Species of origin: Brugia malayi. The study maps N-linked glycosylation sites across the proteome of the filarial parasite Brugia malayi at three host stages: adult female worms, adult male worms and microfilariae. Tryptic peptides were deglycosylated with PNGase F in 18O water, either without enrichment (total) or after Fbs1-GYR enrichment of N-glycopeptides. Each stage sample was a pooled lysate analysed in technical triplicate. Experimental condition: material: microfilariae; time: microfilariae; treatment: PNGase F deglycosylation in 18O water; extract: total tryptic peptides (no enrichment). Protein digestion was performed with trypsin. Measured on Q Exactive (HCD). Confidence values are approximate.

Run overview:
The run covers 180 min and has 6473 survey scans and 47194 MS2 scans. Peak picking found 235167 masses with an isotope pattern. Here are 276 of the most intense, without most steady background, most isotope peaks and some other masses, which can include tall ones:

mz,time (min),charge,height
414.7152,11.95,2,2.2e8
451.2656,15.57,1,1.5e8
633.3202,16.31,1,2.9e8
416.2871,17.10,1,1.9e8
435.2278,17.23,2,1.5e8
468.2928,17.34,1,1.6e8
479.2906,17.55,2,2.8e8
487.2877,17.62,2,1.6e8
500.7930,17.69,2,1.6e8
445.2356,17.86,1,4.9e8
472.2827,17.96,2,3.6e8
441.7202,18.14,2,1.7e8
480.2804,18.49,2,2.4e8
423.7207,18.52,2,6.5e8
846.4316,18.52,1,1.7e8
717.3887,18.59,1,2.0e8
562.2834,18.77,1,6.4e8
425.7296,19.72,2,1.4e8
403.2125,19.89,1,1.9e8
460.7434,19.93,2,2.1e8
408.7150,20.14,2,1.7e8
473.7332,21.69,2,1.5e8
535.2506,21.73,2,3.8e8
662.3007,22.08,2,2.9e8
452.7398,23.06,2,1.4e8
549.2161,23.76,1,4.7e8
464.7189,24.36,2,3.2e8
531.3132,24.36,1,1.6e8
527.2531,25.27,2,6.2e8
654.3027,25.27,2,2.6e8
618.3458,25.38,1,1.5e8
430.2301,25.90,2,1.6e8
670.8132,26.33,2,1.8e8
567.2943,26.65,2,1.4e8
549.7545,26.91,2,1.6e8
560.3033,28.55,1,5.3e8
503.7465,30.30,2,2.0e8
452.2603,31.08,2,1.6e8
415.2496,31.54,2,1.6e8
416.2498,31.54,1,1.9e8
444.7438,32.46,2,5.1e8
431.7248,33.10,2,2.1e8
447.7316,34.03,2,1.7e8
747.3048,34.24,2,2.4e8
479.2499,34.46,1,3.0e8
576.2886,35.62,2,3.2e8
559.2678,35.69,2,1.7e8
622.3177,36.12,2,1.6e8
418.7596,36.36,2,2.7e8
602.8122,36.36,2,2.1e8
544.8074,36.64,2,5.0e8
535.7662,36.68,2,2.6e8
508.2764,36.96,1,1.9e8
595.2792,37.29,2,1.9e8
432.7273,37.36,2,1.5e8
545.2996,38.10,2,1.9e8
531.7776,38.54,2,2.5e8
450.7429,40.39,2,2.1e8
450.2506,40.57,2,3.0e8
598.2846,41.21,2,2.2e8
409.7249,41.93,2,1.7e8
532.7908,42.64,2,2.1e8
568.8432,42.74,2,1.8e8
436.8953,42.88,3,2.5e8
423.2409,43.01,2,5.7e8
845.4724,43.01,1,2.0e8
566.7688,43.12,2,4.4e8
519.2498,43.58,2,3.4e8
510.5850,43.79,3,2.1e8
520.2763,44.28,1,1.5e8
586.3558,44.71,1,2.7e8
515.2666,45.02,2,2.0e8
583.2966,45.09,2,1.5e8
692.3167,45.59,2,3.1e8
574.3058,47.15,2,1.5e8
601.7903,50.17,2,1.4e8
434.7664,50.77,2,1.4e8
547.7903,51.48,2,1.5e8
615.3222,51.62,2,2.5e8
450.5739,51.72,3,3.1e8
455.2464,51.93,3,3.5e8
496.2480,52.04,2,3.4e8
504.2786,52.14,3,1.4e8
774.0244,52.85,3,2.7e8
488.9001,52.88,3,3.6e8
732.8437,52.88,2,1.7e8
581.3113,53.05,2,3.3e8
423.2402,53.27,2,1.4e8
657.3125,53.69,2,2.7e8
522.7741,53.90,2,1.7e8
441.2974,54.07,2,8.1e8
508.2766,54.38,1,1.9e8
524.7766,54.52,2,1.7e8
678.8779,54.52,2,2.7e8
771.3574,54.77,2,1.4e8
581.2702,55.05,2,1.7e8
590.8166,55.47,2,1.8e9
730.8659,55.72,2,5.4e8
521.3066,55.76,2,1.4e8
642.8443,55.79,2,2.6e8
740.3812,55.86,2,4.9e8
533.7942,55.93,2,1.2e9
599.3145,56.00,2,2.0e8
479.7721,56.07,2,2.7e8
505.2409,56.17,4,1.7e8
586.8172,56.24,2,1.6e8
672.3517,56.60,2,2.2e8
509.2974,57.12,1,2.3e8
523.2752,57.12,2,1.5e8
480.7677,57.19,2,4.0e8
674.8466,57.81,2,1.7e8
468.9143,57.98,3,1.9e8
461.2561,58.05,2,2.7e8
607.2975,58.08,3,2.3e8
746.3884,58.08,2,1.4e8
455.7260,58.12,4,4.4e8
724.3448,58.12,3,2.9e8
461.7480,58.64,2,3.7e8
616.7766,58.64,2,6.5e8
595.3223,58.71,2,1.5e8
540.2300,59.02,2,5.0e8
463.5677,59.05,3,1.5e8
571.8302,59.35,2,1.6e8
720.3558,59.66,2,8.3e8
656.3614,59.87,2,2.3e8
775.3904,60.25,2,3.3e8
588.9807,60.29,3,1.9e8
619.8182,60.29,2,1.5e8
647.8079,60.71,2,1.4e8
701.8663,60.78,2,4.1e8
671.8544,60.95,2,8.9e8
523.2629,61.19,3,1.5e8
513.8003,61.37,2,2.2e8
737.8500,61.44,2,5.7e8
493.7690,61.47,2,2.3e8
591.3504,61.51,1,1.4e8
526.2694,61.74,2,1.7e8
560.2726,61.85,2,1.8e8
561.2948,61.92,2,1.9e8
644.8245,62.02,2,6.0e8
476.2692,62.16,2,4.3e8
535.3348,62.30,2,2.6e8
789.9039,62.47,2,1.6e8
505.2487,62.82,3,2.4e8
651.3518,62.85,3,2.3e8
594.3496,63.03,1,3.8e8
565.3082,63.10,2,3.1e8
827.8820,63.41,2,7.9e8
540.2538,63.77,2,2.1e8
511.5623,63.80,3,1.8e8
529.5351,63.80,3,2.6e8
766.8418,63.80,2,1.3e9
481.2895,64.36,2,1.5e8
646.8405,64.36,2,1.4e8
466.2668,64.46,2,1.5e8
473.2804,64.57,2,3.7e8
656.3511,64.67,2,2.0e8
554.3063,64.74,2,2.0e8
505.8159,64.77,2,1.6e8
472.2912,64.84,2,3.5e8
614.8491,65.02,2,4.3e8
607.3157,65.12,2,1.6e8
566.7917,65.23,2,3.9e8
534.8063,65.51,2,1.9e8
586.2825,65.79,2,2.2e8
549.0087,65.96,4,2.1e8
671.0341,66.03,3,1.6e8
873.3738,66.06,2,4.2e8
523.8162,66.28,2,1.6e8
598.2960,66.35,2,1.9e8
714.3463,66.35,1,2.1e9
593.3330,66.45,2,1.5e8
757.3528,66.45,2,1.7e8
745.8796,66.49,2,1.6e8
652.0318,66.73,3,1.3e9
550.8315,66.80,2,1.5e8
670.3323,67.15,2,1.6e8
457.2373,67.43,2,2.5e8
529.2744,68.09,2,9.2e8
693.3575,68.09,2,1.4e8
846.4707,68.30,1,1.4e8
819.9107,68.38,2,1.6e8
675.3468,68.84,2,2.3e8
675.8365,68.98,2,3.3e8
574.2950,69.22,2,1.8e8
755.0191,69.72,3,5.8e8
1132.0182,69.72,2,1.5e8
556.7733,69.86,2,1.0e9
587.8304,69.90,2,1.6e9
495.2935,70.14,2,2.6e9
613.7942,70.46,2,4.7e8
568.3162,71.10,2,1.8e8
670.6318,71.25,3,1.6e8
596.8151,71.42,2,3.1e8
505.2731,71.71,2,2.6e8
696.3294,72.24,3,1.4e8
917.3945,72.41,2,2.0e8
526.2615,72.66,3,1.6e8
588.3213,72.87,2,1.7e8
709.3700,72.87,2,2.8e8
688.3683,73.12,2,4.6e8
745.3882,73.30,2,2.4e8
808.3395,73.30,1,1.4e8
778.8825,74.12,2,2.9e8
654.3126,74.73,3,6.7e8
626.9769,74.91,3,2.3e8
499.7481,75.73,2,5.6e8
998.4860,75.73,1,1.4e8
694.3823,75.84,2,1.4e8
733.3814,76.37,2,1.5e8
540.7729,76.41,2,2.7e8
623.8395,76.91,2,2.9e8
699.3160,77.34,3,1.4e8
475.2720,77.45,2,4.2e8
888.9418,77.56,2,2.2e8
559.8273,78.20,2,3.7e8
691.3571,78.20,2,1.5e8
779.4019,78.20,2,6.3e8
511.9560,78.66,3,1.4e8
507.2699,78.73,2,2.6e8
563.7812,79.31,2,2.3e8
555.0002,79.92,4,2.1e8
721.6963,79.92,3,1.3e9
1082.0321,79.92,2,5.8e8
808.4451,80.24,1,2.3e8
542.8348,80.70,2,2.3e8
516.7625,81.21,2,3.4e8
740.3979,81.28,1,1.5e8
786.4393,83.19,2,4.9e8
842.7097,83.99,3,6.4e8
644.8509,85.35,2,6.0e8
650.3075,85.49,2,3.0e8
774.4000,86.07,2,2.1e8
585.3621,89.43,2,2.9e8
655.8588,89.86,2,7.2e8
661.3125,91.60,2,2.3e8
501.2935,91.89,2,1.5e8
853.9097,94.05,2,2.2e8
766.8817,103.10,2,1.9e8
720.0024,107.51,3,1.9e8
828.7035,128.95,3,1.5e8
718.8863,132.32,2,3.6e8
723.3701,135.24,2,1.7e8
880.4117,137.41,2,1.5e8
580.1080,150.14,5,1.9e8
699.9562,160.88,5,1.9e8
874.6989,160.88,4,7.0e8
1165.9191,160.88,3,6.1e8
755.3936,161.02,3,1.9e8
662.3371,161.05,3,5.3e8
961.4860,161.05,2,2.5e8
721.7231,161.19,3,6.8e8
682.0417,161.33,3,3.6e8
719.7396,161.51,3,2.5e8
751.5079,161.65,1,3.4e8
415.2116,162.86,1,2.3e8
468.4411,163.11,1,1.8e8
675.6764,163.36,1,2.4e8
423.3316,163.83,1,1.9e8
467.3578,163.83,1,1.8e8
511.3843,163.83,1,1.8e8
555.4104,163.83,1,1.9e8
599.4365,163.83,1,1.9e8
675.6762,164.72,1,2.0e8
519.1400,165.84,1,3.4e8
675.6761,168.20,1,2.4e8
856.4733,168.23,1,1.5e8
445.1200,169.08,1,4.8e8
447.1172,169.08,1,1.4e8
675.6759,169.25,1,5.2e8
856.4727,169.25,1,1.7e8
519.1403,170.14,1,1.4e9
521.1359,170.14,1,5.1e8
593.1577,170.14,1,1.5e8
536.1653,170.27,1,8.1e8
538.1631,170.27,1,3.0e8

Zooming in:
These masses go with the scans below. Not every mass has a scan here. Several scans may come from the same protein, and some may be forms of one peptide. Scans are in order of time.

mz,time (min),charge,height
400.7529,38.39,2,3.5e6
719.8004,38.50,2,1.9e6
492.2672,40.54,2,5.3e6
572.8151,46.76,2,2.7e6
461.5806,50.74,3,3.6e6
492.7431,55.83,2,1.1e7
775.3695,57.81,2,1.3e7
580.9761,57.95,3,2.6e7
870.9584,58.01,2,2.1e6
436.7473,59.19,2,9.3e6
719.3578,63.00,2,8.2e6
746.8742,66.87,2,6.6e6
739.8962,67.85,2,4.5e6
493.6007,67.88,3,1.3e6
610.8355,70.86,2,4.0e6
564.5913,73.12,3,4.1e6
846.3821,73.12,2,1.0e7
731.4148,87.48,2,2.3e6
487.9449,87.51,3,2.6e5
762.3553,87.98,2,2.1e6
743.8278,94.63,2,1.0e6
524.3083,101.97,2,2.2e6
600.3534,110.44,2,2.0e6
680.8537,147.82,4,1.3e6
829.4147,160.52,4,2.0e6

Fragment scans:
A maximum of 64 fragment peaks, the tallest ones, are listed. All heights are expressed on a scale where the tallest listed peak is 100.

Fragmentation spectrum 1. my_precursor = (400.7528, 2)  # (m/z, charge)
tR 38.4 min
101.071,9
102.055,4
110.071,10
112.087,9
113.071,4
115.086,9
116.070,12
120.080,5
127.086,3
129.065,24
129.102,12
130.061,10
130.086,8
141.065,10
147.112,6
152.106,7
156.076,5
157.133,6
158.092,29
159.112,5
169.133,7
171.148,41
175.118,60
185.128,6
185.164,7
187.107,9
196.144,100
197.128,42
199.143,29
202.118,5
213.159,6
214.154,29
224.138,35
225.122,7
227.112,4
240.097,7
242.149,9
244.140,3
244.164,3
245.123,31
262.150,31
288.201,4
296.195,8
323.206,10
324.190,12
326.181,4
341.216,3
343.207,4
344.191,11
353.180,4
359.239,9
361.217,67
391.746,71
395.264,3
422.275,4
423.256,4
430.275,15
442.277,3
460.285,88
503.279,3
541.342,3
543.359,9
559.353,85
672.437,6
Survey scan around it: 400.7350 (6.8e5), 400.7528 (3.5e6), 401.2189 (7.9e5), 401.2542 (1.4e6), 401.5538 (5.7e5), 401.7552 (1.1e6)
Peptide call: QLVVVSR
Probability: 99%
Runners-up: nothing close
From: Large ribosomal subunit protein uL16 (bma-rpl-10.2, A0A0J9XX34)
Identified fragments: 175.12 -> y1; 262.15 -> y2; 361.22 -> y3; 460.29 -> y4; 559.35 -> y5; 672.44 -> y6; 242.15 -> b2; 341.22 -> b3; 158.09 -> y1-17; 244.14 -> y2-18; 245.12 -> y2-17; 343.21 -> y3-18; 344.19 -> y3-17; 442.28 -> y4-18; 541.34 -> y5-18; 224.14 -> b2-18; 225.12 -> b2-17; 323.21 -> b3-18; 324.19 -> b3-17; 422.28 -> b4-18; 423.26 -> b4-17; 101.07 -> a1; 214.15 -> a2; 391.75 -> precursor-18^2; 159.11 -> internal VS-28; 171.15 -> internal VV-28; 185.16 -> internal LV-28; 187.11 -> internal VS; 199.14 -> internal VV; 213.16 -> internal LV; 112.09 -> immonium R-17

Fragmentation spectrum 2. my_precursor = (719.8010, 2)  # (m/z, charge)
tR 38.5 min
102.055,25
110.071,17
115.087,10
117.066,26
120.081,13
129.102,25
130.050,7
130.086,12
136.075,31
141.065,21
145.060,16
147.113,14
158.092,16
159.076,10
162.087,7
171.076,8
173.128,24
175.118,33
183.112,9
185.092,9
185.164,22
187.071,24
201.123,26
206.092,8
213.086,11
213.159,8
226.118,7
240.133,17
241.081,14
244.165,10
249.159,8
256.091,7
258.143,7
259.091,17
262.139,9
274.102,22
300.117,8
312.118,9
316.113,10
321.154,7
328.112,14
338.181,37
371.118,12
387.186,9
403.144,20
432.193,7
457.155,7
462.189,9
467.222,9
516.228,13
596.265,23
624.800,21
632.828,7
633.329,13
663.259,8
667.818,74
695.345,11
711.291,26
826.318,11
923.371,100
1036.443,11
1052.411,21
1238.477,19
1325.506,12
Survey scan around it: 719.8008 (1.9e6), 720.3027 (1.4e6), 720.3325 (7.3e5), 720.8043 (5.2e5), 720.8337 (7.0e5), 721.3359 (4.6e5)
Peptide call: ISGEEPDDEEYR
Probability: 99%
Runners-up: nothing close
From: Uncharacterized protein (Bma-epg-3, A0A4E9FA24)
Identified fragments: 175.12 -> y1; 338.18 -> y2; 467.22 -> y3; 596.27 -> y4; 711.29 -> y5; 826.32 -> y6; 923.37 -> y7; 462.19 -> y7^2; 1052.41 -> y8; 1238.48 -> y10; 1325.51 -> y11; 663.26 -> y11^2; 201.12 -> b2; 258.14 -> b3; 387.19 -> b4; 516.23 -> b5; 158.09 -> y1-17; 321.15 -> y2-17; 183.11 -> b2-18; 240.13 -> b3-18; 173.13 -> a2; 117.07 -> internal SG-28; 145.06 -> internal SG; 159.08 -> internal GE-28; 185.09 -> internal PD-28; 187.07 -> internal GE; 213.09 -> internal PD; 241.08 -> internal EE-18; 256.09 -> internal SGE-18; 259.09 -> internal EE; 274.10 -> internal SGE; 316.11 -> internal GEE; 328.11 -> internal PDD; 403.14 -> internal SGEE; 457.16 -> internal EPDD; 102.06 -> immonium E; 136.08 -> immonium Y

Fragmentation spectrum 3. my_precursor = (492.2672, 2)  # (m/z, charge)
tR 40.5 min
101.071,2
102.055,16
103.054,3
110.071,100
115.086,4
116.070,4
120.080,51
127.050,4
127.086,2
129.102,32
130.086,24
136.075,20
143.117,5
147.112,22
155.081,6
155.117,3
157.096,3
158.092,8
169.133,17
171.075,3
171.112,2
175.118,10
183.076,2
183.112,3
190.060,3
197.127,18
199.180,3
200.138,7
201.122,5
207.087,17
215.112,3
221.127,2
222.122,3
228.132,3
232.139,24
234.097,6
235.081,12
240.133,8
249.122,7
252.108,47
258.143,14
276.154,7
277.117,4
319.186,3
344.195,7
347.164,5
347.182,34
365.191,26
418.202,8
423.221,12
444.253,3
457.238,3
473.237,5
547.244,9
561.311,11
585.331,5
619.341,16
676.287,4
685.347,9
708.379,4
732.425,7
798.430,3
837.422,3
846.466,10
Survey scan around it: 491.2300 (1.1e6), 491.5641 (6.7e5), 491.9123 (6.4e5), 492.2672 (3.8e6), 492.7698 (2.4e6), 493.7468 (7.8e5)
Peptide call: HNIPVFEK
Probability: 99%
Runners-up: nothing close
From: Isochorismatase domain-containing protein 1 (Bma-marb-1, A0A4E9FQW5)
Identified fragments: 147.11 -> y1; 276.15 -> y2; 423.22 -> y3; 619.34 -> y5; 732.43 -> y6; 846.47 -> y7; 252.11 -> b2; 365.19 -> b3; 561.31 -> b5; 708.38 -> b6; 837.42 -> b7; 129.10 -> y1-18; 130.09 -> y1-17; 258.14 -> y2-18; 234.10 -> b2-18; 235.08 -> b2-17; 347.18 -> b3-18; 169.13 -> internal PV-28; 197.13 -> internal PV; 200.14 -> internal NI-28; 228.13 -> internal NI; 249.12 -> internal FE-28; 277.12 -> internal FE; 344.20 -> internal PVF; 473.24 -> internal PVFE; 102.06 -> immonium E; 110.07 -> immonium H; 120.08 -> immonium F

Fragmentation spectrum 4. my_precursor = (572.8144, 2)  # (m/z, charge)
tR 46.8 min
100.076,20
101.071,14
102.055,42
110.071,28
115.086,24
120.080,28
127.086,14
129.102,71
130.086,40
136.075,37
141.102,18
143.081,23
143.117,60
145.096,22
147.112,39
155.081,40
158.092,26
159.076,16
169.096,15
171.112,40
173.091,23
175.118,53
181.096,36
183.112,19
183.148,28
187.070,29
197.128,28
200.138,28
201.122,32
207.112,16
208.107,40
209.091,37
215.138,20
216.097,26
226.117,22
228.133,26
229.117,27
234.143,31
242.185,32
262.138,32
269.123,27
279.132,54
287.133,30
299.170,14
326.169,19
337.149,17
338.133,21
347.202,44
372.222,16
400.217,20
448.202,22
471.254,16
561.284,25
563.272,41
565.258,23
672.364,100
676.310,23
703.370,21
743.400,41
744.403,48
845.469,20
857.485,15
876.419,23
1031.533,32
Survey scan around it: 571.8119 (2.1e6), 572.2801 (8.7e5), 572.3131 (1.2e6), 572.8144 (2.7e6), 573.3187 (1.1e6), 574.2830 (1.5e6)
Peptide call: IGEGNVEIVSK
Probability: 90%
Runners-up: nothing close
From: Zinc finger CCCH domain-containing protein 14 (bma-sut-2, A0A0K0JQA8)
Identified fragments: 147.11 -> y1; 234.14 -> y2; 845.47 -> y8; 1031.53 -> y10; 171.11 -> b2; 129.10 -> y1-18; 130.09 -> y1-17; 143.12 -> a2; 102.06 -> immonium E

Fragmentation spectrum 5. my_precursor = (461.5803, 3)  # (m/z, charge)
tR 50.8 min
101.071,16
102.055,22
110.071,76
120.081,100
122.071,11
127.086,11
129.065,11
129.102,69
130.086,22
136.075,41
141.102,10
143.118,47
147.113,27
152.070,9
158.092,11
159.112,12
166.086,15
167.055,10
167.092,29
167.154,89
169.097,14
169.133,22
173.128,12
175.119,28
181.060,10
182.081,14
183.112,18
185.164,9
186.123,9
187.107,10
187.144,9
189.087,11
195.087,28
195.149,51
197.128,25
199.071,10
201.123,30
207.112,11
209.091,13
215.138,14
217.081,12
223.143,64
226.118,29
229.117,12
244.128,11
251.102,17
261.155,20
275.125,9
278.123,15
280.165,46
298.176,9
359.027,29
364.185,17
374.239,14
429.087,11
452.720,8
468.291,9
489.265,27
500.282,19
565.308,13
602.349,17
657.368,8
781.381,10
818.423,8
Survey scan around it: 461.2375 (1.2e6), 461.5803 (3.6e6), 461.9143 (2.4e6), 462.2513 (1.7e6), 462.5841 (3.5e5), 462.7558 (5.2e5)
Peptide call: GLGHTVSELDLNK
Probability: 99%
Runners-up: nothing close
From: Isochorismatase domain-containing protein 1 (Bma-marb-1, A0A4E9FQW5)
Identified fragments: 147.11 -> y1; 261.16 -> y2; 374.24 -> y3; 489.27 -> y4; 602.35 -> y5; 818.42 -> y7; 565.31 -> b6; 781.38 -> b8; 129.10 -> y1-18; 130.09 -> y1-17; 244.13 -> y2-17; 143.12 -> a2; 102.06 -> immonium E; 110.07 -> immonium H

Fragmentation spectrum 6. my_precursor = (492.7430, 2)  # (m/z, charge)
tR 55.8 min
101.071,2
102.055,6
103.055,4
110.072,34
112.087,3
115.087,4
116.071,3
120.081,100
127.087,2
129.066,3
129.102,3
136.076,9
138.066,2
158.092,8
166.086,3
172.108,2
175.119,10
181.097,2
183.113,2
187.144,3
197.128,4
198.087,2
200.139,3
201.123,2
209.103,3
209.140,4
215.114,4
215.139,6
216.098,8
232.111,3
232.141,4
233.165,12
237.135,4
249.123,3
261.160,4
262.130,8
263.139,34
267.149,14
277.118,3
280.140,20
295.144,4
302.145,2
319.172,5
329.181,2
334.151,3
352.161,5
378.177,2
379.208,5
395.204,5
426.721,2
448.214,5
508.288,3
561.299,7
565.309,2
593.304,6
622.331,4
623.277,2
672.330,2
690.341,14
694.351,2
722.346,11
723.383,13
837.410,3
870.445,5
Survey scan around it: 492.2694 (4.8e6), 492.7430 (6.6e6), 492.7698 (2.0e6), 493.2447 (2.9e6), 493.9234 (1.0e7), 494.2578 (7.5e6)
Peptide call: FFEIESGR
Probability: 99%
Runners-up: nothing close
From: Calcium-transporting ATPase (Bma-mca-3, A0A912GVM8)
Identified fragments: 175.12 -> y1; 232.14 -> y2; 319.17 -> y3; 448.21 -> y4; 561.30 -> y5; 690.34 -> y6; 837.41 -> y7; 295.14 -> b2; 158.09 -> y1-17; 215.11 -> y2-17; 302.15 -> y3-17; 216.10 -> y4-17^2; 672.33 -> y6-18; 267.15 -> a2; 249.12 -> internal FE-28; 277.12 -> internal FE; 102.06 -> immonium E; 112.09 -> immonium R-17; 120.08 -> immonium F

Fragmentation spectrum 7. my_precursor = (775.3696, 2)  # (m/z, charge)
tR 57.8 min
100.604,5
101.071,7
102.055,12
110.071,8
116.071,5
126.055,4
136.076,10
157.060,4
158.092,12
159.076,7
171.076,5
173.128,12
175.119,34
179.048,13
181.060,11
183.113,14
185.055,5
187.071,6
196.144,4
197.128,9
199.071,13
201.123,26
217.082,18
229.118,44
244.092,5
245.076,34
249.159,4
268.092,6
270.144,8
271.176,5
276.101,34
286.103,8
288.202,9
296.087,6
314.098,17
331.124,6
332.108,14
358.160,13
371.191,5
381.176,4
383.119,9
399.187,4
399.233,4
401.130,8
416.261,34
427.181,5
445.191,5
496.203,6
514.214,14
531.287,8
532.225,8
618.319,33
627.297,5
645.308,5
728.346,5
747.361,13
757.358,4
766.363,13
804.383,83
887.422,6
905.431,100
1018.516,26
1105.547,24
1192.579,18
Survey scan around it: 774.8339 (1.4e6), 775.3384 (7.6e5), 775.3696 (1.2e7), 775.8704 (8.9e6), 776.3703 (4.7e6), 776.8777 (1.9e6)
Peptide call: IDESSLTGESDQIR
Probability: 99%
Runners-up: nothing close
From: Calcium-transporting ATPase (Bma-mca-3, A0A912GVM8)
Identified fragments: 175.12 -> y1; 288.20 -> y2; 416.26 -> y3; 531.29 -> y4; 618.32 -> y5; 747.36 -> y6; 804.38 -> y7; 905.43 -> y8; 1018.52 -> y9; 1105.55 -> y10; 1192.58 -> y11; 229.12 -> b2; 358.16 -> b3; 445.19 -> b4; 532.23 -> b5; 645.31 -> b6; 158.09 -> y1-17; 271.18 -> y2-17; 399.23 -> y3-17; 887.42 -> y8-18; 427.18 -> b4-18; 514.21 -> b5-18; 627.30 -> b6-18; 728.35 -> b7-18; 201.12 -> a2; 766.36 -> precursor-18^2; 159.08 -> internal TG; 187.07 -> internal GE; 199.07 -> internal ES-18; 217.08 -> internal ES; 244.09 -> internal DQ; 245.08 -> internal DE; 314.10 -> internal DES-18; 331.12 -> internal SDQ; 332.11 -> internal DES; 101.07 -> immonium Q; 102.06 -> immonium E

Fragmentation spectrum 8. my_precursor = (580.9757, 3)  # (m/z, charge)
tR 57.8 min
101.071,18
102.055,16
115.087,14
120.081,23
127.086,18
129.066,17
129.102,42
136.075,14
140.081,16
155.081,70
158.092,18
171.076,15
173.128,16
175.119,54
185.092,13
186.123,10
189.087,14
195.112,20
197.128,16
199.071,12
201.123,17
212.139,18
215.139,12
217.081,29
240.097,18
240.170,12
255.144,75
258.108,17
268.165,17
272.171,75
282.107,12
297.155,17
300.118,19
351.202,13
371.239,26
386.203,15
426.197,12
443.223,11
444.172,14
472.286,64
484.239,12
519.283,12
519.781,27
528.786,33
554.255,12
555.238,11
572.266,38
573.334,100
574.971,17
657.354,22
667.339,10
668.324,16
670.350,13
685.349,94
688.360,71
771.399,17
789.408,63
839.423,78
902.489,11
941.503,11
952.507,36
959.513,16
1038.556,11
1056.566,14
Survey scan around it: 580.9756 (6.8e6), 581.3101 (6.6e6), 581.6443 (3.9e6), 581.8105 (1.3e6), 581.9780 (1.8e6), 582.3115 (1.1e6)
Peptide call: KGEQEIPGLTDTTVPR
Probability: 99%
Runners-up: nothing close
From: 40S ribosomal protein S6 (Bma-rps-6, A0A5S6PAU2)
Identified fragments: 175.12 -> y1; 272.17 -> y2; 371.24 -> y3; 472.29 -> y4; 573.33 -> y5; 688.36 -> y6; 789.41 -> y7; 902.49 -> y8; 959.51 -> y9; 1056.57 -> y10; 528.79 -> y10^2; 186.12 -> b2; 443.22 -> b4; 572.27 -> b5; 685.35 -> b6; 839.42 -> b8; 952.51 -> b9; 158.09 -> y1-17; 255.14 -> y2-17; 670.35 -> y6-18; 771.40 -> y7-18; 386.20 -> y7-18^2; 941.50 -> y9-18; 1038.56 -> y10-18; 519.78 -> y10-18^2; 297.16 -> b3-18; 426.20 -> b4-17; 554.26 -> b5-18; 555.24 -> b5-17; 667.34 -> b6-18; 668.32 -> b6-17; 657.35 -> a6; 574.97 -> precursor-18^3; 127.09 -> internal PG-28; 155.08 -> internal PG; 173.13 -> internal TV-28; 189.09 -> internal TD-28; 197.13 -> internal VP; 199.07 -> internal TD-18; 201.12 -> internal TV; 215.14 -> internal LT; 217.08 -> internal TD; 240.10 -> internal EQ-18; 258.11 -> internal EQ; 268.17 -> internal IPG; 444.17 -> internal GEQE; 484.24 -> internal PGLTD; 101.07 -> immonium Q; 102.06 -> immonium E

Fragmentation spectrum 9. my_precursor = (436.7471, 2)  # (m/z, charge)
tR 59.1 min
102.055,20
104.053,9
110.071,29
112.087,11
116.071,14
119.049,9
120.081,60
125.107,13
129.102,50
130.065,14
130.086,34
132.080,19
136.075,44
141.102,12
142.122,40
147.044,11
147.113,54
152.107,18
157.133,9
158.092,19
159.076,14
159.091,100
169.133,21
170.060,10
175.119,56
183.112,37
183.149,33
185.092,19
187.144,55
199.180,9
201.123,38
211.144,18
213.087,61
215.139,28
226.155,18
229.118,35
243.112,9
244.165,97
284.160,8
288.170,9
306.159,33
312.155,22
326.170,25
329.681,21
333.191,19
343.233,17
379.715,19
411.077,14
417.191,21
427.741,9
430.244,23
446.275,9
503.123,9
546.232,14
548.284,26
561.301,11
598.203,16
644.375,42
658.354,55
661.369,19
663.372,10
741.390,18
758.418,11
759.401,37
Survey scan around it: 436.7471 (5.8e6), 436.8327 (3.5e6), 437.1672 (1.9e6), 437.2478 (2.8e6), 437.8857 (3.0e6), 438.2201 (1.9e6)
Peptide call: LDTIWPK
Probability: 95%
Runners-up: nothing close
From: Calcium-transporting ATPase (Bma-mca-3, A0A912GVM8)
Identified fragments: 147.11 -> y1; 244.17 -> y2; 430.24 -> y3; 644.38 -> y5; 759.40 -> y6; 229.12 -> b2; 129.10 -> y1-18; 130.09 -> y1-17; 226.16 -> y2-18; 741.39 -> y6-18; 312.16 -> b3-18; 201.12 -> a2; 427.74 -> precursor-18^2; 159.09 -> immonium W

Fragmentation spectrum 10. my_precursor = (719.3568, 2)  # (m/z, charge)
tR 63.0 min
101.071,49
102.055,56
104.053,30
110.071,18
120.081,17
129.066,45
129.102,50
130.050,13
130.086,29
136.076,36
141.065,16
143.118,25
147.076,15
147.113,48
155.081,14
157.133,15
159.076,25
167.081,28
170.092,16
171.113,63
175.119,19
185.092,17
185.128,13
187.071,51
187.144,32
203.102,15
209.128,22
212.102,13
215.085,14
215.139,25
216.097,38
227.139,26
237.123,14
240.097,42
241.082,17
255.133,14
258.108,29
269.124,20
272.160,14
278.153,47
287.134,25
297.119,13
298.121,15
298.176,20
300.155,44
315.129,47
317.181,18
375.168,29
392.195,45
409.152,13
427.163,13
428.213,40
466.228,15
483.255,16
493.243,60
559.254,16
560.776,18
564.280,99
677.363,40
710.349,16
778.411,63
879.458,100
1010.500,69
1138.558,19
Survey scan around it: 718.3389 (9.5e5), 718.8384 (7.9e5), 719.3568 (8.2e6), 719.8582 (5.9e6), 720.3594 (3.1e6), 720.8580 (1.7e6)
Peptide call: LGEQMTTIATNMK
Probability: 99%
Runners-up: nothing close
From: Proteasome subunit beta (bma-pbs-3, A0A0J9XMN8)
Identified fragments: 147.11 -> y1; 278.15 -> y2; 392.20 -> y3; 493.24 -> y4; 564.28 -> y5; 677.36 -> y6; 778.41 -> y7; 879.46 -> y8; 1010.50 -> y9; 1138.56 -> y10; 171.11 -> b2; 300.16 -> b3; 428.21 -> b4; 559.25 -> b5; 129.10 -> y1-18; 130.09 -> y1-17; 375.17 -> y3-17; 560.78 -> y10-18^2; 143.12 -> a2; 272.16 -> a3; 710.35 -> precursor-18^2; 157.13 -> internal IA-28; 159.08 -> internal GE-28; 185.09 -> internal TT-18; 185.13 -> internal IA; 187.07 -> internal GE; 187.14 -> internal TI-28; 203.10 -> internal TT; 215.14 -> internal TI; 216.10 -> internal TN; 240.10 -> internal EQ-18; 258.11 -> internal EQ; 269.12 -> internal ATN-18; 287.13 -> internal ATN; 297.12 -> internal GEQ-18; 315.13 -> internal GEQ; 101.07 -> immonium Q; 102.06 -> immonium E; 104.05 -> immonium M

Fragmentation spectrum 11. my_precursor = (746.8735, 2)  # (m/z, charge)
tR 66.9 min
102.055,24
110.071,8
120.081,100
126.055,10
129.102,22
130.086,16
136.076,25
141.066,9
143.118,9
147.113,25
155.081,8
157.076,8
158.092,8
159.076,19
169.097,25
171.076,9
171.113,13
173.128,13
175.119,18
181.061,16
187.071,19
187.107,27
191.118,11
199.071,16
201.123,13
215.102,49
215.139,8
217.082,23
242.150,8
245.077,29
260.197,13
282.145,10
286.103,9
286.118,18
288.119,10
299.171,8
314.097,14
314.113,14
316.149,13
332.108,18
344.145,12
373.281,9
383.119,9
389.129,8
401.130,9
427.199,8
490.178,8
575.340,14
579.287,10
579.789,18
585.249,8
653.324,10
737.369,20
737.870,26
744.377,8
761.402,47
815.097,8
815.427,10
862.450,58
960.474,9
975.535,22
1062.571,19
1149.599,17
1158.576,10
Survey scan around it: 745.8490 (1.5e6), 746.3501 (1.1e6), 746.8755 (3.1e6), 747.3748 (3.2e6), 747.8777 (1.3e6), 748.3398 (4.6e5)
Peptide call: VDESSLTGESDLIK
Probability: 99%
Runners-up: nothing close
From: a variant or close relative of Calcium-transporting ATPase (Bma-mca-3, A0A912GVM8)
Identified fragments: 147.11 -> y1; 260.20 -> y2; 373.28 -> y3; 575.34 -> y5; 761.40 -> y7; 862.45 -> y8; 975.54 -> y9; 1062.57 -> y10; 1149.60 -> y11; 215.10 -> b2; 344.15 -> b3; 129.10 -> y1-18; 130.09 -> y1-17; 744.38 -> y7-17; 187.11 -> a2; 316.15 -> a3; 737.87 -> precursor-18^2; 288.12 -> internal TGE; 314.10 -> internal DES-18; 332.11 -> internal DES; 389.13 -> internal GESD; 102.06 -> immonium E

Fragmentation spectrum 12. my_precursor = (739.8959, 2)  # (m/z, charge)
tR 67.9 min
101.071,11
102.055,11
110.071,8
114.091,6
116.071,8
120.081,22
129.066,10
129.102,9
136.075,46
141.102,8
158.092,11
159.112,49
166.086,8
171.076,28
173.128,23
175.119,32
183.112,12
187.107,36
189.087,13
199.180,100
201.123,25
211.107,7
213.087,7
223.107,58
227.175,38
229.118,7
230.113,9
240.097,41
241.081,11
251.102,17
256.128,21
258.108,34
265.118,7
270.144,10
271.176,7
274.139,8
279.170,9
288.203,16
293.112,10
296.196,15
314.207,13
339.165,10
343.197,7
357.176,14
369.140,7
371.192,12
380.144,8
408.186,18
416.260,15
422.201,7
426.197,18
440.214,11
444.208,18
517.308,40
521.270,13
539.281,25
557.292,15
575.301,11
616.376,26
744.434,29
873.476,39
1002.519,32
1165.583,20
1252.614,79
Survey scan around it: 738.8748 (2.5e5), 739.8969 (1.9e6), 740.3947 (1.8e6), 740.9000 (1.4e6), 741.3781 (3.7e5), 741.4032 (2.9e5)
Peptide call: LISYEEQVTQLR
Probability: 99%
Runners-up: nothing close
From: COP9 signalosome complex subunit 4 (Bma-csn-4, A0A1P6C9C2)
Identified fragments: 175.12 -> y1; 288.20 -> y2; 416.26 -> y3; 517.31 -> y4; 616.38 -> y5; 744.43 -> y6; 873.48 -> y7; 1002.52 -> y8; 1165.58 -> y9; 1252.61 -> y10; 227.18 -> b2; 314.21 -> b3; 158.09 -> y1-17; 271.18 -> y2-17; 296.20 -> b3-18; 199.18 -> a2; 173.13 -> internal IS-28; 183.11 -> internal IS-18; 201.12 -> internal IS; 223.11 -> internal SY-28; 230.11 -> internal TQ; 240.10 -> internal EQ-18; 251.10 -> internal SY; 258.11 -> internal EQ; 265.12 -> internal YE-28; 293.11 -> internal YE; 339.17 -> internal EQV-18; 343.20 -> internal TQL; 357.18 -> internal EQV; 380.14 -> internal SYE; 101.07 -> immonium Q; 102.06 -> immonium E; 136.08 -> immonium Y

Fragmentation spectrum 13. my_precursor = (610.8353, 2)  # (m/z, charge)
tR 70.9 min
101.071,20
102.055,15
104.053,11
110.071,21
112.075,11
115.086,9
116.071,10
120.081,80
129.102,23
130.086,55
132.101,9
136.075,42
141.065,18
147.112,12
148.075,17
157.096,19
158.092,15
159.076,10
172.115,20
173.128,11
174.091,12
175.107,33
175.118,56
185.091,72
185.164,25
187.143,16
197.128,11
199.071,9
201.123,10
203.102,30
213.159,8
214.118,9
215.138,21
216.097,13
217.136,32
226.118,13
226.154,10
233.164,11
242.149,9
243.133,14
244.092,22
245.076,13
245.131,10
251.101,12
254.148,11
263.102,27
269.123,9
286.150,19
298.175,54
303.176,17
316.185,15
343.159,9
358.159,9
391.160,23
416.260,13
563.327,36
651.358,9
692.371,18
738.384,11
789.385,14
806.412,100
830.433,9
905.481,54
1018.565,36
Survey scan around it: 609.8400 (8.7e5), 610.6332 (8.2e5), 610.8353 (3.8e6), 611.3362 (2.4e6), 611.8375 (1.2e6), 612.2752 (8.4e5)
Peptide call: TTLVNEFIQR
Probability: 99%
Runners-up: nothing close
From: Aldehyde dehydrogenase (Bm1_51685, A0A1U7F3Y0)
Identified fragments: 175.12 -> y1; 303.18 -> y2; 416.26 -> y3; 563.33 -> y4; 692.37 -> y5; 806.41 -> y6; 905.48 -> y7; 1018.57 -> y8; 203.10 -> b2; 316.19 -> b3; 158.09 -> y1-17; 286.15 -> y2-17; 789.39 -> y6-17; 185.09 -> b2-18; 298.18 -> b3-18; 175.11 -> a2; 185.16 -> internal LV-28; 187.14 -> internal TL-28; 197.13 -> internal TL-18; 213.16 -> internal LV; 214.12 -> internal VN; 215.14 -> internal TL; 216.10 -> internal NE-28; 242.15 -> internal IQ; 244.09 -> internal NE; 343.16 -> internal VNE; 391.16 -> internal NEF; 101.07 -> immonium Q; 102.06 -> immonium E; 120.08 -> immonium F

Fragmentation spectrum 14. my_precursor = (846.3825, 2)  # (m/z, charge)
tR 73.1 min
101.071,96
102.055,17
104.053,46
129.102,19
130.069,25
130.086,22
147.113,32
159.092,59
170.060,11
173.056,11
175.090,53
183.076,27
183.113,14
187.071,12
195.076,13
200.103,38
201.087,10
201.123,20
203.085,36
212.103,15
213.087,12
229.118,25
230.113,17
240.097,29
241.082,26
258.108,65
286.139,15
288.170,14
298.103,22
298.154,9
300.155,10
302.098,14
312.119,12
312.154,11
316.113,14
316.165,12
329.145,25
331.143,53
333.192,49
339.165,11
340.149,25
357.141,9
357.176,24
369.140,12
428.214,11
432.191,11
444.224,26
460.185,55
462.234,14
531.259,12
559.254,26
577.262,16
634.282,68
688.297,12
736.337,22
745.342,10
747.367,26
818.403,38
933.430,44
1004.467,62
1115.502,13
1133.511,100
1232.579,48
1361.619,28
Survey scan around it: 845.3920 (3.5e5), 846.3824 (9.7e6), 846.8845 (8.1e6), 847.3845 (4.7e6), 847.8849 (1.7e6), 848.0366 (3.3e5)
Peptide call: MAQEVEADALGDEWK
Probability: 99%
Runners-up: nothing close
From: 40S ribosomal protein S6 (Bma-rps-6, A0A5S6PAU2)
Identified fragments: 147.11 -> y1; 333.19 -> y2; 462.23 -> y3; 577.26 -> y4; 634.28 -> y5; 747.37 -> y6; 818.40 -> y7; 933.43 -> y8; 1004.47 -> y9; 1133.51 -> y10; 1232.58 -> y11; 1361.62 -> y12; 745.34 -> y13^2; 203.09 -> b2; 331.14 -> b3; 460.19 -> b4; 559.25 -> b5; 688.30 -> b6; 1115.50 -> b11; 129.10 -> y1-18; 130.09 -> y1-17; 316.17 -> y2-17; 444.22 -> y3-18; 736.34 -> y13-18^2; 175.09 -> a2; 432.19 -> a4; 531.26 -> a5; 173.06 -> internal GD; 183.08 -> internal EA-18; 187.07 -> internal AD; 200.10 -> internal AQ; 201.09 -> internal EA; 201.12 -> internal EV-28; 229.12 -> internal EV; 230.11 -> internal QE-28; 240.10 -> internal QE-18; 258.11 -> internal QE; 286.14 -> internal LGD; 298.10 -> internal EAD-18; 300.16 -> internal VEA; 302.10 -> internal GDE; 316.11 -> internal EAD; 329.15 -> internal AQE; 339.17 -> internal QEV-18; 357.18 -> internal QEV; 428.21 -> internal AQEV; 101.07 -> immonium Q; 102.06 -> immonium E; 104.05 -> immonium M; 159.09 -> immonium W

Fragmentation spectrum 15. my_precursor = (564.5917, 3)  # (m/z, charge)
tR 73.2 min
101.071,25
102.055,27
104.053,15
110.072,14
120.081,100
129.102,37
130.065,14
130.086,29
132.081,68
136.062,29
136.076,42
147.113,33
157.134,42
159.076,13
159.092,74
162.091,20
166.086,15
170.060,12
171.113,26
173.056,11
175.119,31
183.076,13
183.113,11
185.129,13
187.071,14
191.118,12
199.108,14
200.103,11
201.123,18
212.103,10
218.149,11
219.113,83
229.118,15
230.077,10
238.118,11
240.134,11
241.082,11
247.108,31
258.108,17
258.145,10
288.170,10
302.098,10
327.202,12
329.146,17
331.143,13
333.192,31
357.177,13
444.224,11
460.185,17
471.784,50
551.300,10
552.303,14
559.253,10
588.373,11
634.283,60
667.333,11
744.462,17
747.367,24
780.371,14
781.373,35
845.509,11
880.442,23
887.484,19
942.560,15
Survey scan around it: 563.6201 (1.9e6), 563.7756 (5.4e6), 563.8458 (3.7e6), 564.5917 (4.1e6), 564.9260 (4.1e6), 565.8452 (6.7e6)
Same neutral mass as scan 14, in a different charge state and at about the same time. The peaks in common include that scan's b3, b4, b5, y1, y2, y5 and y6.
Peptide call: MAQEVEADALGDEWK
Probability: 99%
Runners-up: nothing close
From: 40S ribosomal protein S6 (Bma-rps-6, A0A5S6PAU2)
Identified fragments: 147.11 -> y1; 333.19 -> y2; 634.28 -> y5; 747.37 -> y6; 331.14 -> b3; 460.19 -> b4; 559.25 -> b5; 129.10 -> y1-18; 130.09 -> y1-17; 444.22 -> y3-18; 258.11 -> internal ADA; 302.10 -> internal GDE; 329.15 -> internal AQE; 357.18 -> internal QEV; 101.07 -> immonium Q; 102.06 -> immonium E; 104.05 -> immonium M; 159.09 -> immonium W

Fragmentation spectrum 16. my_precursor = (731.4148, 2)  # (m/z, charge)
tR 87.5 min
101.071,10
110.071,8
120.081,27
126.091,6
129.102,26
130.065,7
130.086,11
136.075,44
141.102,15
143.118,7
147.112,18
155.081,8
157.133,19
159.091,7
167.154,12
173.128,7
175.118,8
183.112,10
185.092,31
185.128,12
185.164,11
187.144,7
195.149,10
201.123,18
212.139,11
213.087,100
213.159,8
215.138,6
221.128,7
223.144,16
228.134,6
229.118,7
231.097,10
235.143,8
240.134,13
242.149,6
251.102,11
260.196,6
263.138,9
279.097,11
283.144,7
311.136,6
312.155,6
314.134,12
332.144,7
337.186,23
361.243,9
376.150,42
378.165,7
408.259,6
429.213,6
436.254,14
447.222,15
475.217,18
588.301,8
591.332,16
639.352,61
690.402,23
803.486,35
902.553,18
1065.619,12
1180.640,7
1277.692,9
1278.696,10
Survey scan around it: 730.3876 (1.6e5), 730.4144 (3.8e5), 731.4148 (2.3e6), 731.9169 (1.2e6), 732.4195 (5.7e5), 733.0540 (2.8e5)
Peptide call: IAPDYVLVTETLK
Probability: 99%
Runners-up: nothing close
From: Aldehyde dehydrogenase (Bm1_51685, A0A1U7F3Y0)
Identified fragments: 147.11 -> y1; 260.20 -> y2; 361.24 -> y3; 591.33 -> y5; 690.40 -> y6; 803.49 -> y7; 902.55 -> y8; 1065.62 -> y9; 1180.64 -> y10; 1277.69 -> y11; 639.35 -> y11^2; 185.13 -> b2; 129.10 -> y1-18; 130.09 -> y1-17; 157.13 -> a2; 314.13 -> internal TET-18; 332.14 -> internal TET; 376.15 -> internal PDY; 378.17 -> internal DYV; 475.22 -> internal PDYV; 588.30 -> internal PDYVL; 136.08 -> immonium Y; 1278.70 -> y11 13C

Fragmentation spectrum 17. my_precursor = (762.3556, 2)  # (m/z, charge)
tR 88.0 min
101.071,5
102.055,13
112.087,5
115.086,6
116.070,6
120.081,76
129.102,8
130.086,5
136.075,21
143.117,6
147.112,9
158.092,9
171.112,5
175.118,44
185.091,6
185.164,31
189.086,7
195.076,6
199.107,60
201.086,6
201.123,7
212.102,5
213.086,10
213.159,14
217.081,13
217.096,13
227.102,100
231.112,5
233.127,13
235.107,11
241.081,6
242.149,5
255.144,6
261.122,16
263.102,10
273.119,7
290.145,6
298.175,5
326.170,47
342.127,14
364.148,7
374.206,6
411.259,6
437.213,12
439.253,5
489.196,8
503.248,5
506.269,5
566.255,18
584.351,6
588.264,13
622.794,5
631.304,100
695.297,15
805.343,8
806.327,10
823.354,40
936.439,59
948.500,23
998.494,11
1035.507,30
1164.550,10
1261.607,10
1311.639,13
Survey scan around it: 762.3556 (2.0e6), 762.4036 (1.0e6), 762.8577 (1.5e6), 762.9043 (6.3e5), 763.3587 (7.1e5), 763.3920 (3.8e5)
Peptide call: FDPEVIQEEFDR
Probability: 99%
Runners-up: nothing close
From: Trehalase (bma-tre-3.1, A0A0I9N817)
Identified fragments: 175.12 -> y1; 290.15 -> y2; 437.21 -> y3; 566.26 -> y4; 695.30 -> y5; 823.35 -> y6; 936.44 -> y7; 1035.51 -> y8; 1164.55 -> y9; 1261.61 -> y10; 631.30 -> y10^2; 263.10 -> b2; 489.20 -> b4; 588.26 -> b5; 158.09 -> y1-17; 273.12 -> y2-17; 805.34 -> y6-18; 806.33 -> y6-17; 622.79 -> y10-17^2; 235.11 -> a2; 185.09 -> internal DP-28; 185.16 -> internal VI-28; 199.11 -> internal PE-28; 213.09 -> internal DP; 213.16 -> internal VI; 227.10 -> internal PE; 242.15 -> internal IQ; 326.17 -> internal PEV; 342.13 -> internal DPE; 439.25 -> internal PEVI; 101.07 -> immonium Q; 102.06 -> immonium E; 112.09 -> immonium R-17; 120.08 -> immonium F

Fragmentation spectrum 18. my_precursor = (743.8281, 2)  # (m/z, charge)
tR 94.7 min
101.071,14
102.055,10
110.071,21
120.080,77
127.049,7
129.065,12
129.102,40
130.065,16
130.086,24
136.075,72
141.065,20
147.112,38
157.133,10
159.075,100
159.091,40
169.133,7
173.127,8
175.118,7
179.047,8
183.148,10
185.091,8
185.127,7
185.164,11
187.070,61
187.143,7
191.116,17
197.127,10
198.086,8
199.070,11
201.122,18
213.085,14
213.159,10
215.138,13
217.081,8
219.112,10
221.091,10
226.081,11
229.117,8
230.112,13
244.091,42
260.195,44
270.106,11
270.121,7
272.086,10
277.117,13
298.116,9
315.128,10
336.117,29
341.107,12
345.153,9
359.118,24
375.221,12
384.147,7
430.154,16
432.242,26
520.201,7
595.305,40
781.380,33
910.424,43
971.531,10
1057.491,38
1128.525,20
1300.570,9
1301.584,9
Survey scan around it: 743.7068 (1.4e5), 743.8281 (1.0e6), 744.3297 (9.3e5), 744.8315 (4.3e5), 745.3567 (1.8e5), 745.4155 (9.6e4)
Peptide call: DAGDAFEWYGDLK
Probability: 99%
Runners-up: nothing close
From: Bm1866 (Bm1866, A0A0H5SP88)
Identified fragments: 147.11 -> y1; 260.20 -> y2; 375.22 -> y3; 432.24 -> y4; 595.31 -> y5; 781.38 -> y6; 910.42 -> y7; 1057.49 -> y8; 1128.53 -> y9; 1300.57 -> y11; 187.07 -> b2; 244.09 -> b3; 359.12 -> b4; 430.15 -> b5; 129.10 -> y1-18; 130.09 -> y1-17; 226.08 -> b3-18; 341.11 -> b4-18; 159.08 -> a2; 101.07 -> internal AG-28; 129.07 -> internal AG; 191.12 -> internal AF-28; 201.12 -> internal DL-28; 219.11 -> internal AF; 221.09 -> internal YG; 229.12 -> internal DL; 277.12 -> internal FE; 315.13 -> internal AGDA; 336.12 -> internal YGD; 102.06 -> immonium E; 120.08 -> immonium F; 136.08 -> immonium Y; 159.09 -> immonium W; 1301.58 -> y11 13C

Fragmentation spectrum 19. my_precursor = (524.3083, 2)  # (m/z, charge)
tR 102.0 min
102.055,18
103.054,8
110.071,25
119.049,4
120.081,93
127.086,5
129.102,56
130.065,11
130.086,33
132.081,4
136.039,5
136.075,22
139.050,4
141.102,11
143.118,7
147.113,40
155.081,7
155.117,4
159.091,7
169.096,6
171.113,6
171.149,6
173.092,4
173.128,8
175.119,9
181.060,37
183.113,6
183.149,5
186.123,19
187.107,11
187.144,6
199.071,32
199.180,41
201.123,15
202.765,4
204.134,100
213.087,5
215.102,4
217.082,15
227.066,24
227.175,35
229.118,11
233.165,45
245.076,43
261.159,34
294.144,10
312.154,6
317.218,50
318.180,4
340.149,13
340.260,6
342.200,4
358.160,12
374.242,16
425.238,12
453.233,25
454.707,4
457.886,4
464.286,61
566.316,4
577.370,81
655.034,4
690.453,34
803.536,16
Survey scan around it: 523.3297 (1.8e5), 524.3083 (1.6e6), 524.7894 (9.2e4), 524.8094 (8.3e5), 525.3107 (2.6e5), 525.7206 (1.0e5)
Peptide call: EDLLLFLGK
Probability: 99%
Runners-up: nothing close
From: Zinc finger CCCH domain-containing protein 14 (bma-sut-2, A0A0K0JQA8)
Identified fragments: 147.11 -> y1; 204.13 -> y2; 317.22 -> y3; 464.29 -> y4; 577.37 -> y5; 690.45 -> y6; 803.54 -> y7; 245.08 -> b2; 358.16 -> b3; 129.10 -> y1-18; 130.09 -> y1-17; 186.12 -> y2-18; 187.11 -> y2-17; 227.07 -> b2-18; 340.15 -> b3-18; 453.23 -> b4-18; 566.32 -> b5-18; 102.06 -> a1; 217.08 -> a2; 143.12 -> internal LG-28; 171.11 -> internal LG; 199.18 -> internal LL-28; 201.12 -> internal DL-28; 227.18 -> internal LL; 229.12 -> internal DL; 233.17 -> internal LF-28; 261.16 -> internal LF; 318.18 -> internal FLG; 340.26 -> internal LLL; 342.20 -> internal DLL; 374.24 -> internal LLF; 120.08 -> immonium F

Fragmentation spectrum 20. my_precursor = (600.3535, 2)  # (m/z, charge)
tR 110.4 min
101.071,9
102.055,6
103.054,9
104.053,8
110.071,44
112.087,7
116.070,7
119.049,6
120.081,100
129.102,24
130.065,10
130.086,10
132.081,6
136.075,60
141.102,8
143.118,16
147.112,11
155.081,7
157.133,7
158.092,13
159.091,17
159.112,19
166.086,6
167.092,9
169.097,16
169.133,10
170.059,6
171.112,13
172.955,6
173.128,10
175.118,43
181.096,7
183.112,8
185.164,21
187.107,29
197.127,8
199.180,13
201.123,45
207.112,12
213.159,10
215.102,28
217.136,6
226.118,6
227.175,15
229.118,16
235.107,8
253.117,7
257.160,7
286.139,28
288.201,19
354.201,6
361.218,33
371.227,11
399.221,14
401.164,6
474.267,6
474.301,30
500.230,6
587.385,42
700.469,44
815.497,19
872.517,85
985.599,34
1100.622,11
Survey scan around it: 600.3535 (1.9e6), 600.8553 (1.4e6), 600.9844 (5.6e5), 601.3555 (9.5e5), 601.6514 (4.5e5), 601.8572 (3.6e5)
Peptide call: VDIGDILISVR
Probability: 99%
Runners-up: nothing close
From: Large ribosomal subunit protein uL16 (bma-rpl-10.2, A0A0J9XX34)
Identified fragments: 175.12 -> y1; 361.22 -> y3; 474.30 -> y4; 587.39 -> y5; 700.47 -> y6; 815.50 -> y7; 872.52 -> y8; 985.60 -> y9; 1100.62 -> y10; 215.10 -> b2; 500.23 -> b5; 158.09 -> y1-17; 257.16 -> y2-17; 187.11 -> a2; 286.14 -> internal DIG; 399.22 -> internal IGDI; 401.16 -> internal DIGD; 112.09 -> immonium R-17

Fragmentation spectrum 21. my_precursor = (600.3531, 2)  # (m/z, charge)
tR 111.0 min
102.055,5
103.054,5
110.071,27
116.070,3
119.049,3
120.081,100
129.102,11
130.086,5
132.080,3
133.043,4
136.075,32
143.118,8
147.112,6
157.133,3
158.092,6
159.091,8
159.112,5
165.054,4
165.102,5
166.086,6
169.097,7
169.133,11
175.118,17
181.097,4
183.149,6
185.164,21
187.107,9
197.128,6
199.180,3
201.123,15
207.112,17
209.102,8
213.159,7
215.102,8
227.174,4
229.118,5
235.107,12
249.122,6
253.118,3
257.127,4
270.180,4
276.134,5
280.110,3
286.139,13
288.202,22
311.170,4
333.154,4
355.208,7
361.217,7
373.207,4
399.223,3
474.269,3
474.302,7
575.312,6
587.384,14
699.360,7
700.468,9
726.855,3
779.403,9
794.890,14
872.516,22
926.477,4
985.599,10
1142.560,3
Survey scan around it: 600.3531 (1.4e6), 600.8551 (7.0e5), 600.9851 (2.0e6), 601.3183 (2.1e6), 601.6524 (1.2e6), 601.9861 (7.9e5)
The same precursor as scan 20. Shared peaks include scan 20's b2, y1, y3, y4, y5, y6, y8 and y9.
Peptide call: VDIGDILISVR
Probability: 99%
Runners-up: nothing close
From: Large ribosomal subunit protein uL16 (bma-rpl-10.2, A0A0J9XX34)
Identified fragments: 175.12 -> y1; 361.22 -> y3; 474.30 -> y4; 587.38 -> y5; 700.47 -> y6; 872.52 -> y8; 985.60 -> y9; 215.10 -> b2; 158.09 -> y1-17; 187.11 -> a2

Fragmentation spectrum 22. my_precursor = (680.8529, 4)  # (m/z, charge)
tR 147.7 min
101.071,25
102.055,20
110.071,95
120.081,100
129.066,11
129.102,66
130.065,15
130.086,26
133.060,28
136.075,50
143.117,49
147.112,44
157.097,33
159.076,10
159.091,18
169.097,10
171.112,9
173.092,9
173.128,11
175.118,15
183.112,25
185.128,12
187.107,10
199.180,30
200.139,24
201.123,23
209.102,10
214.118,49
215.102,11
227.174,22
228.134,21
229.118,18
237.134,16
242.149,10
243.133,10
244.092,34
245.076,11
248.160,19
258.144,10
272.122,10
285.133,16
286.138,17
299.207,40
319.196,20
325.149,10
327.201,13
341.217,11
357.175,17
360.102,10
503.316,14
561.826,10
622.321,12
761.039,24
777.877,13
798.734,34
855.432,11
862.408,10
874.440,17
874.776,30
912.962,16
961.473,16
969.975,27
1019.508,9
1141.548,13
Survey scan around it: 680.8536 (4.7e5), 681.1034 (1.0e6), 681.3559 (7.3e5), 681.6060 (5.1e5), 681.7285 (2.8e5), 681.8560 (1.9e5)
Peptide call: VGGIIDQVDGIVHFTHAVDEDAIATK
Probability: 99%
Runners-up: nothing close
From: COP9 signalosome complex subunit 4 (Bma-csn-4, A0A1P6C9C2)
Identified fragments: 147.11 -> y1; 248.16 -> y2; 319.20 -> y3; 503.32 -> y5; 862.41 -> y8; 961.47 -> y9; 777.88 -> y14^2; 969.98 -> y18^2; 1019.51 -> y19^2; 761.04 -> y21^3; 798.73 -> y22^3; 855.43 -> y24^3; 874.44 -> y25^3; 157.10 -> b2; 214.12 -> b3; 327.20 -> b4; 130.09 -> y1-17; 129.10 -> a2; 299.21 -> a4; 143.12 -> internal GI-28; 171.11 -> internal GI; 173.09 -> internal AT; 185.13 -> internal AI; 187.11 -> internal VD-28; 199.18 -> internal II-28; 200.14 -> internal QV-28; 201.12 -> internal ID-28; 209.10 -> internal HA; 215.10 -> internal VD; 227.17 -> internal II; 228.13 -> internal QV; 229.12 -> internal ID; 237.13 -> internal VH; 244.09 -> internal DQ; 245.08 -> internal DE; 272.12 -> internal VDG; 285.13 -> internal HF; 286.14 -> internal DGI; 341.22 -> internal GGII; 357.18 -> internal IDQ; 360.10 -> internal DED; 101.07 -> immonium Q; 102.06 -> immonium E; 110.07 -> immonium H; 120.08 -> immonium F; 874.78 -> y25^3 13C

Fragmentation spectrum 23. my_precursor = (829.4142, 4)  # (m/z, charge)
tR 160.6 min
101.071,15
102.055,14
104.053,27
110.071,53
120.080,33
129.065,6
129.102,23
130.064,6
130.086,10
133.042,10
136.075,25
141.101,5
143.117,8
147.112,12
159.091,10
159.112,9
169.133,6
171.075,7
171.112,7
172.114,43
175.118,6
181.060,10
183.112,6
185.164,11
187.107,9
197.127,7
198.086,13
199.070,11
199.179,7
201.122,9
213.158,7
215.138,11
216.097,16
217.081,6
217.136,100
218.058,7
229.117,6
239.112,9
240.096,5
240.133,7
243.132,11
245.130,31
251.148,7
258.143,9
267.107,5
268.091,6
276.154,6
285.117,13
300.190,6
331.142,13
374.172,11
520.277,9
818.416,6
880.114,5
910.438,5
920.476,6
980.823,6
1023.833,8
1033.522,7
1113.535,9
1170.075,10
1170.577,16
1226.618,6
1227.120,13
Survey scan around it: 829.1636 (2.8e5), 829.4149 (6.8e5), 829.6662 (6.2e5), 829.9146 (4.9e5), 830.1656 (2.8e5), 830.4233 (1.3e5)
Peptide call: MLESSQSVILC(cam)GLETHVC(cam)VLHTALDMLEK as its M+1 isotope
Probability: 90%
Runners-up: nothing close
From: Isochorismatase domain-containing protein 1 (Bma-marb-1, A0A4E9FQW5)
Identified fragments: 147.11 -> y1; 276.15 -> y2; 520.28 -> y4; 920.48 -> y8; 1033.52 -> y18^2; 1113.54 -> y19^2; 1170.08 -> y20^2; 1226.62 -> y21^2; 880.11 -> y23^3; 980.82 -> y26^3; 1023.83 -> y27^3; 245.13 -> b2; 374.17 -> b3; 129.10 -> y1-18; 130.09 -> y1-17; 258.14 -> y2-18; 217.14 -> a2; 300.19 -> internal SVI; 331.14 -> internal LC(cam)G; 101.07 -> immonium Q; 102.06 -> immonium E; 104.05 -> immonium M; 110.07 -> immonium H; 133.04 -> immonium C(cam); 1170.58 -> y20^2 13C; 1227.12 -> y21^2 13C

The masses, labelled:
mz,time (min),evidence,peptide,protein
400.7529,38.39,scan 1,QLVVVSR,bma-rpl-10.2
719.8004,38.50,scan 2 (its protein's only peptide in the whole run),ISGEEPDDEEYR,Bma-epg-3 (rests on one peptide)
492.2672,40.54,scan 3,HNIPVFEK,Bma-marb-1
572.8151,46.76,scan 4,IGEGNVEIVSK,bma-sut-2
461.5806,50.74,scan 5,GLGHTVSELDLNK,Bma-marb-1
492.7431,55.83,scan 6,FFEIESGR,Bma-mca-3
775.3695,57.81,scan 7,IDESSLTGESDQIR,Bma-mca-3
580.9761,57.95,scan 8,KGEQEIPGLTDTTVPR,Bma-rps-6
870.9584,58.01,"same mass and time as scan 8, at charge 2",KGEQEIPGLTDTTVPR,Bma-rps-6
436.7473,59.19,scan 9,LDTIWPK,Bma-mca-3
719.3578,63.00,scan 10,LGEQMTTIATNMK,bma-pbs-3
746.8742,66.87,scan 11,VDESSLTGESDLIK,a variant or close relative of Bma-mca-3
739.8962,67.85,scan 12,LISYEEQVTQLR,Bma-csn-4
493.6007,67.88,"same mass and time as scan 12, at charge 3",LISYEEQVTQLR,Bma-csn-4
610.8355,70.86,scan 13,TTLVNEFIQR,Aldehyde dehydrogenase (A0A1U7F3Y0)
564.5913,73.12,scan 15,MAQEVEADALGDEWK,Bma-rps-6
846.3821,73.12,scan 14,MAQEVEADALGDEWK,Bma-rps-6
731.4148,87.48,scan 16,IAPDYVLVTETLK,Aldehyde dehydrogenase (A0A1U7F3Y0)
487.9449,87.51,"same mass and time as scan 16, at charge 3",IAPDYVLVTETLK,Aldehyde dehydrogenase (A0A1U7F3Y0)
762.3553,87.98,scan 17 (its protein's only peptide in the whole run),FDPEVIQEEFDR,bma-tre-3.1 (rests on one peptide)
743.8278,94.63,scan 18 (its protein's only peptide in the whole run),DAGDAFEWYGDLK,Bm1866 (A0A0H5SP88) (rests on one peptide)
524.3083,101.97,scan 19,EDLLLFLGK,bma-sut-2
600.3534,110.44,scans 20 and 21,VDIGDILISVR,bma-rpl-10.2
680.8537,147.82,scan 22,VGGIIDQVDGIVHFTHAVDEDAIATK,Bma-csn-4
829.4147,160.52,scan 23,MLESSQSVILC(cam)GLETHVC(cam)VLHTALDMLEK as its M+1 isotope,Bma-marb-1

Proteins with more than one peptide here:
- Scans 1, 20 and 21: 2 peptides of Large ribosomal subunit protein uL16 (bma-rpl-10.2, A0A0J9XX34). These scans cover residues 129-139 and 163-169 of its 214 residues.
- Scans 3, 5 and 23: 3 peptides of Isochorismatase domain-containing protein 1 (Bma-marb-1, A0A4E9FQW5). These scans cover residues 63-83 and 96-124 of its 197 residues.
- Scans 4 and 19: 2 peptides of Zinc finger CCCH domain-containing protein 14 (bma-sut-2, A0A0K0JQA8). These scans cover residues 50-58 and 474-484 of its 793 residues.
- Scans 6, 7, 9 and 11: 4 peptides of Calcium-transporting ATPase (Bma-mca-3, A0A912GVM8) or of its close relatives.
- Scans 8, 14 and 15: 2 peptides of 40S ribosomal protein S6 (Bma-rps-6, A0A5S6PAU2). These scans cover residues 32-46 and 116-131 of its 248 residues.
- Scans 12 and 22: 2 peptides of COP9 signalosome complex subunit 4 (Bma-csn-4, A0A1P6C9C2). These scans cover residues 155-166 and 408-433 of its 472 residues.
- Scans 13 and 16: 2 peptides of Aldehyde dehydrogenase (Bm1_51685, A0A1U7F3Y0). These scans cover residues 252-274 of its 510 residues.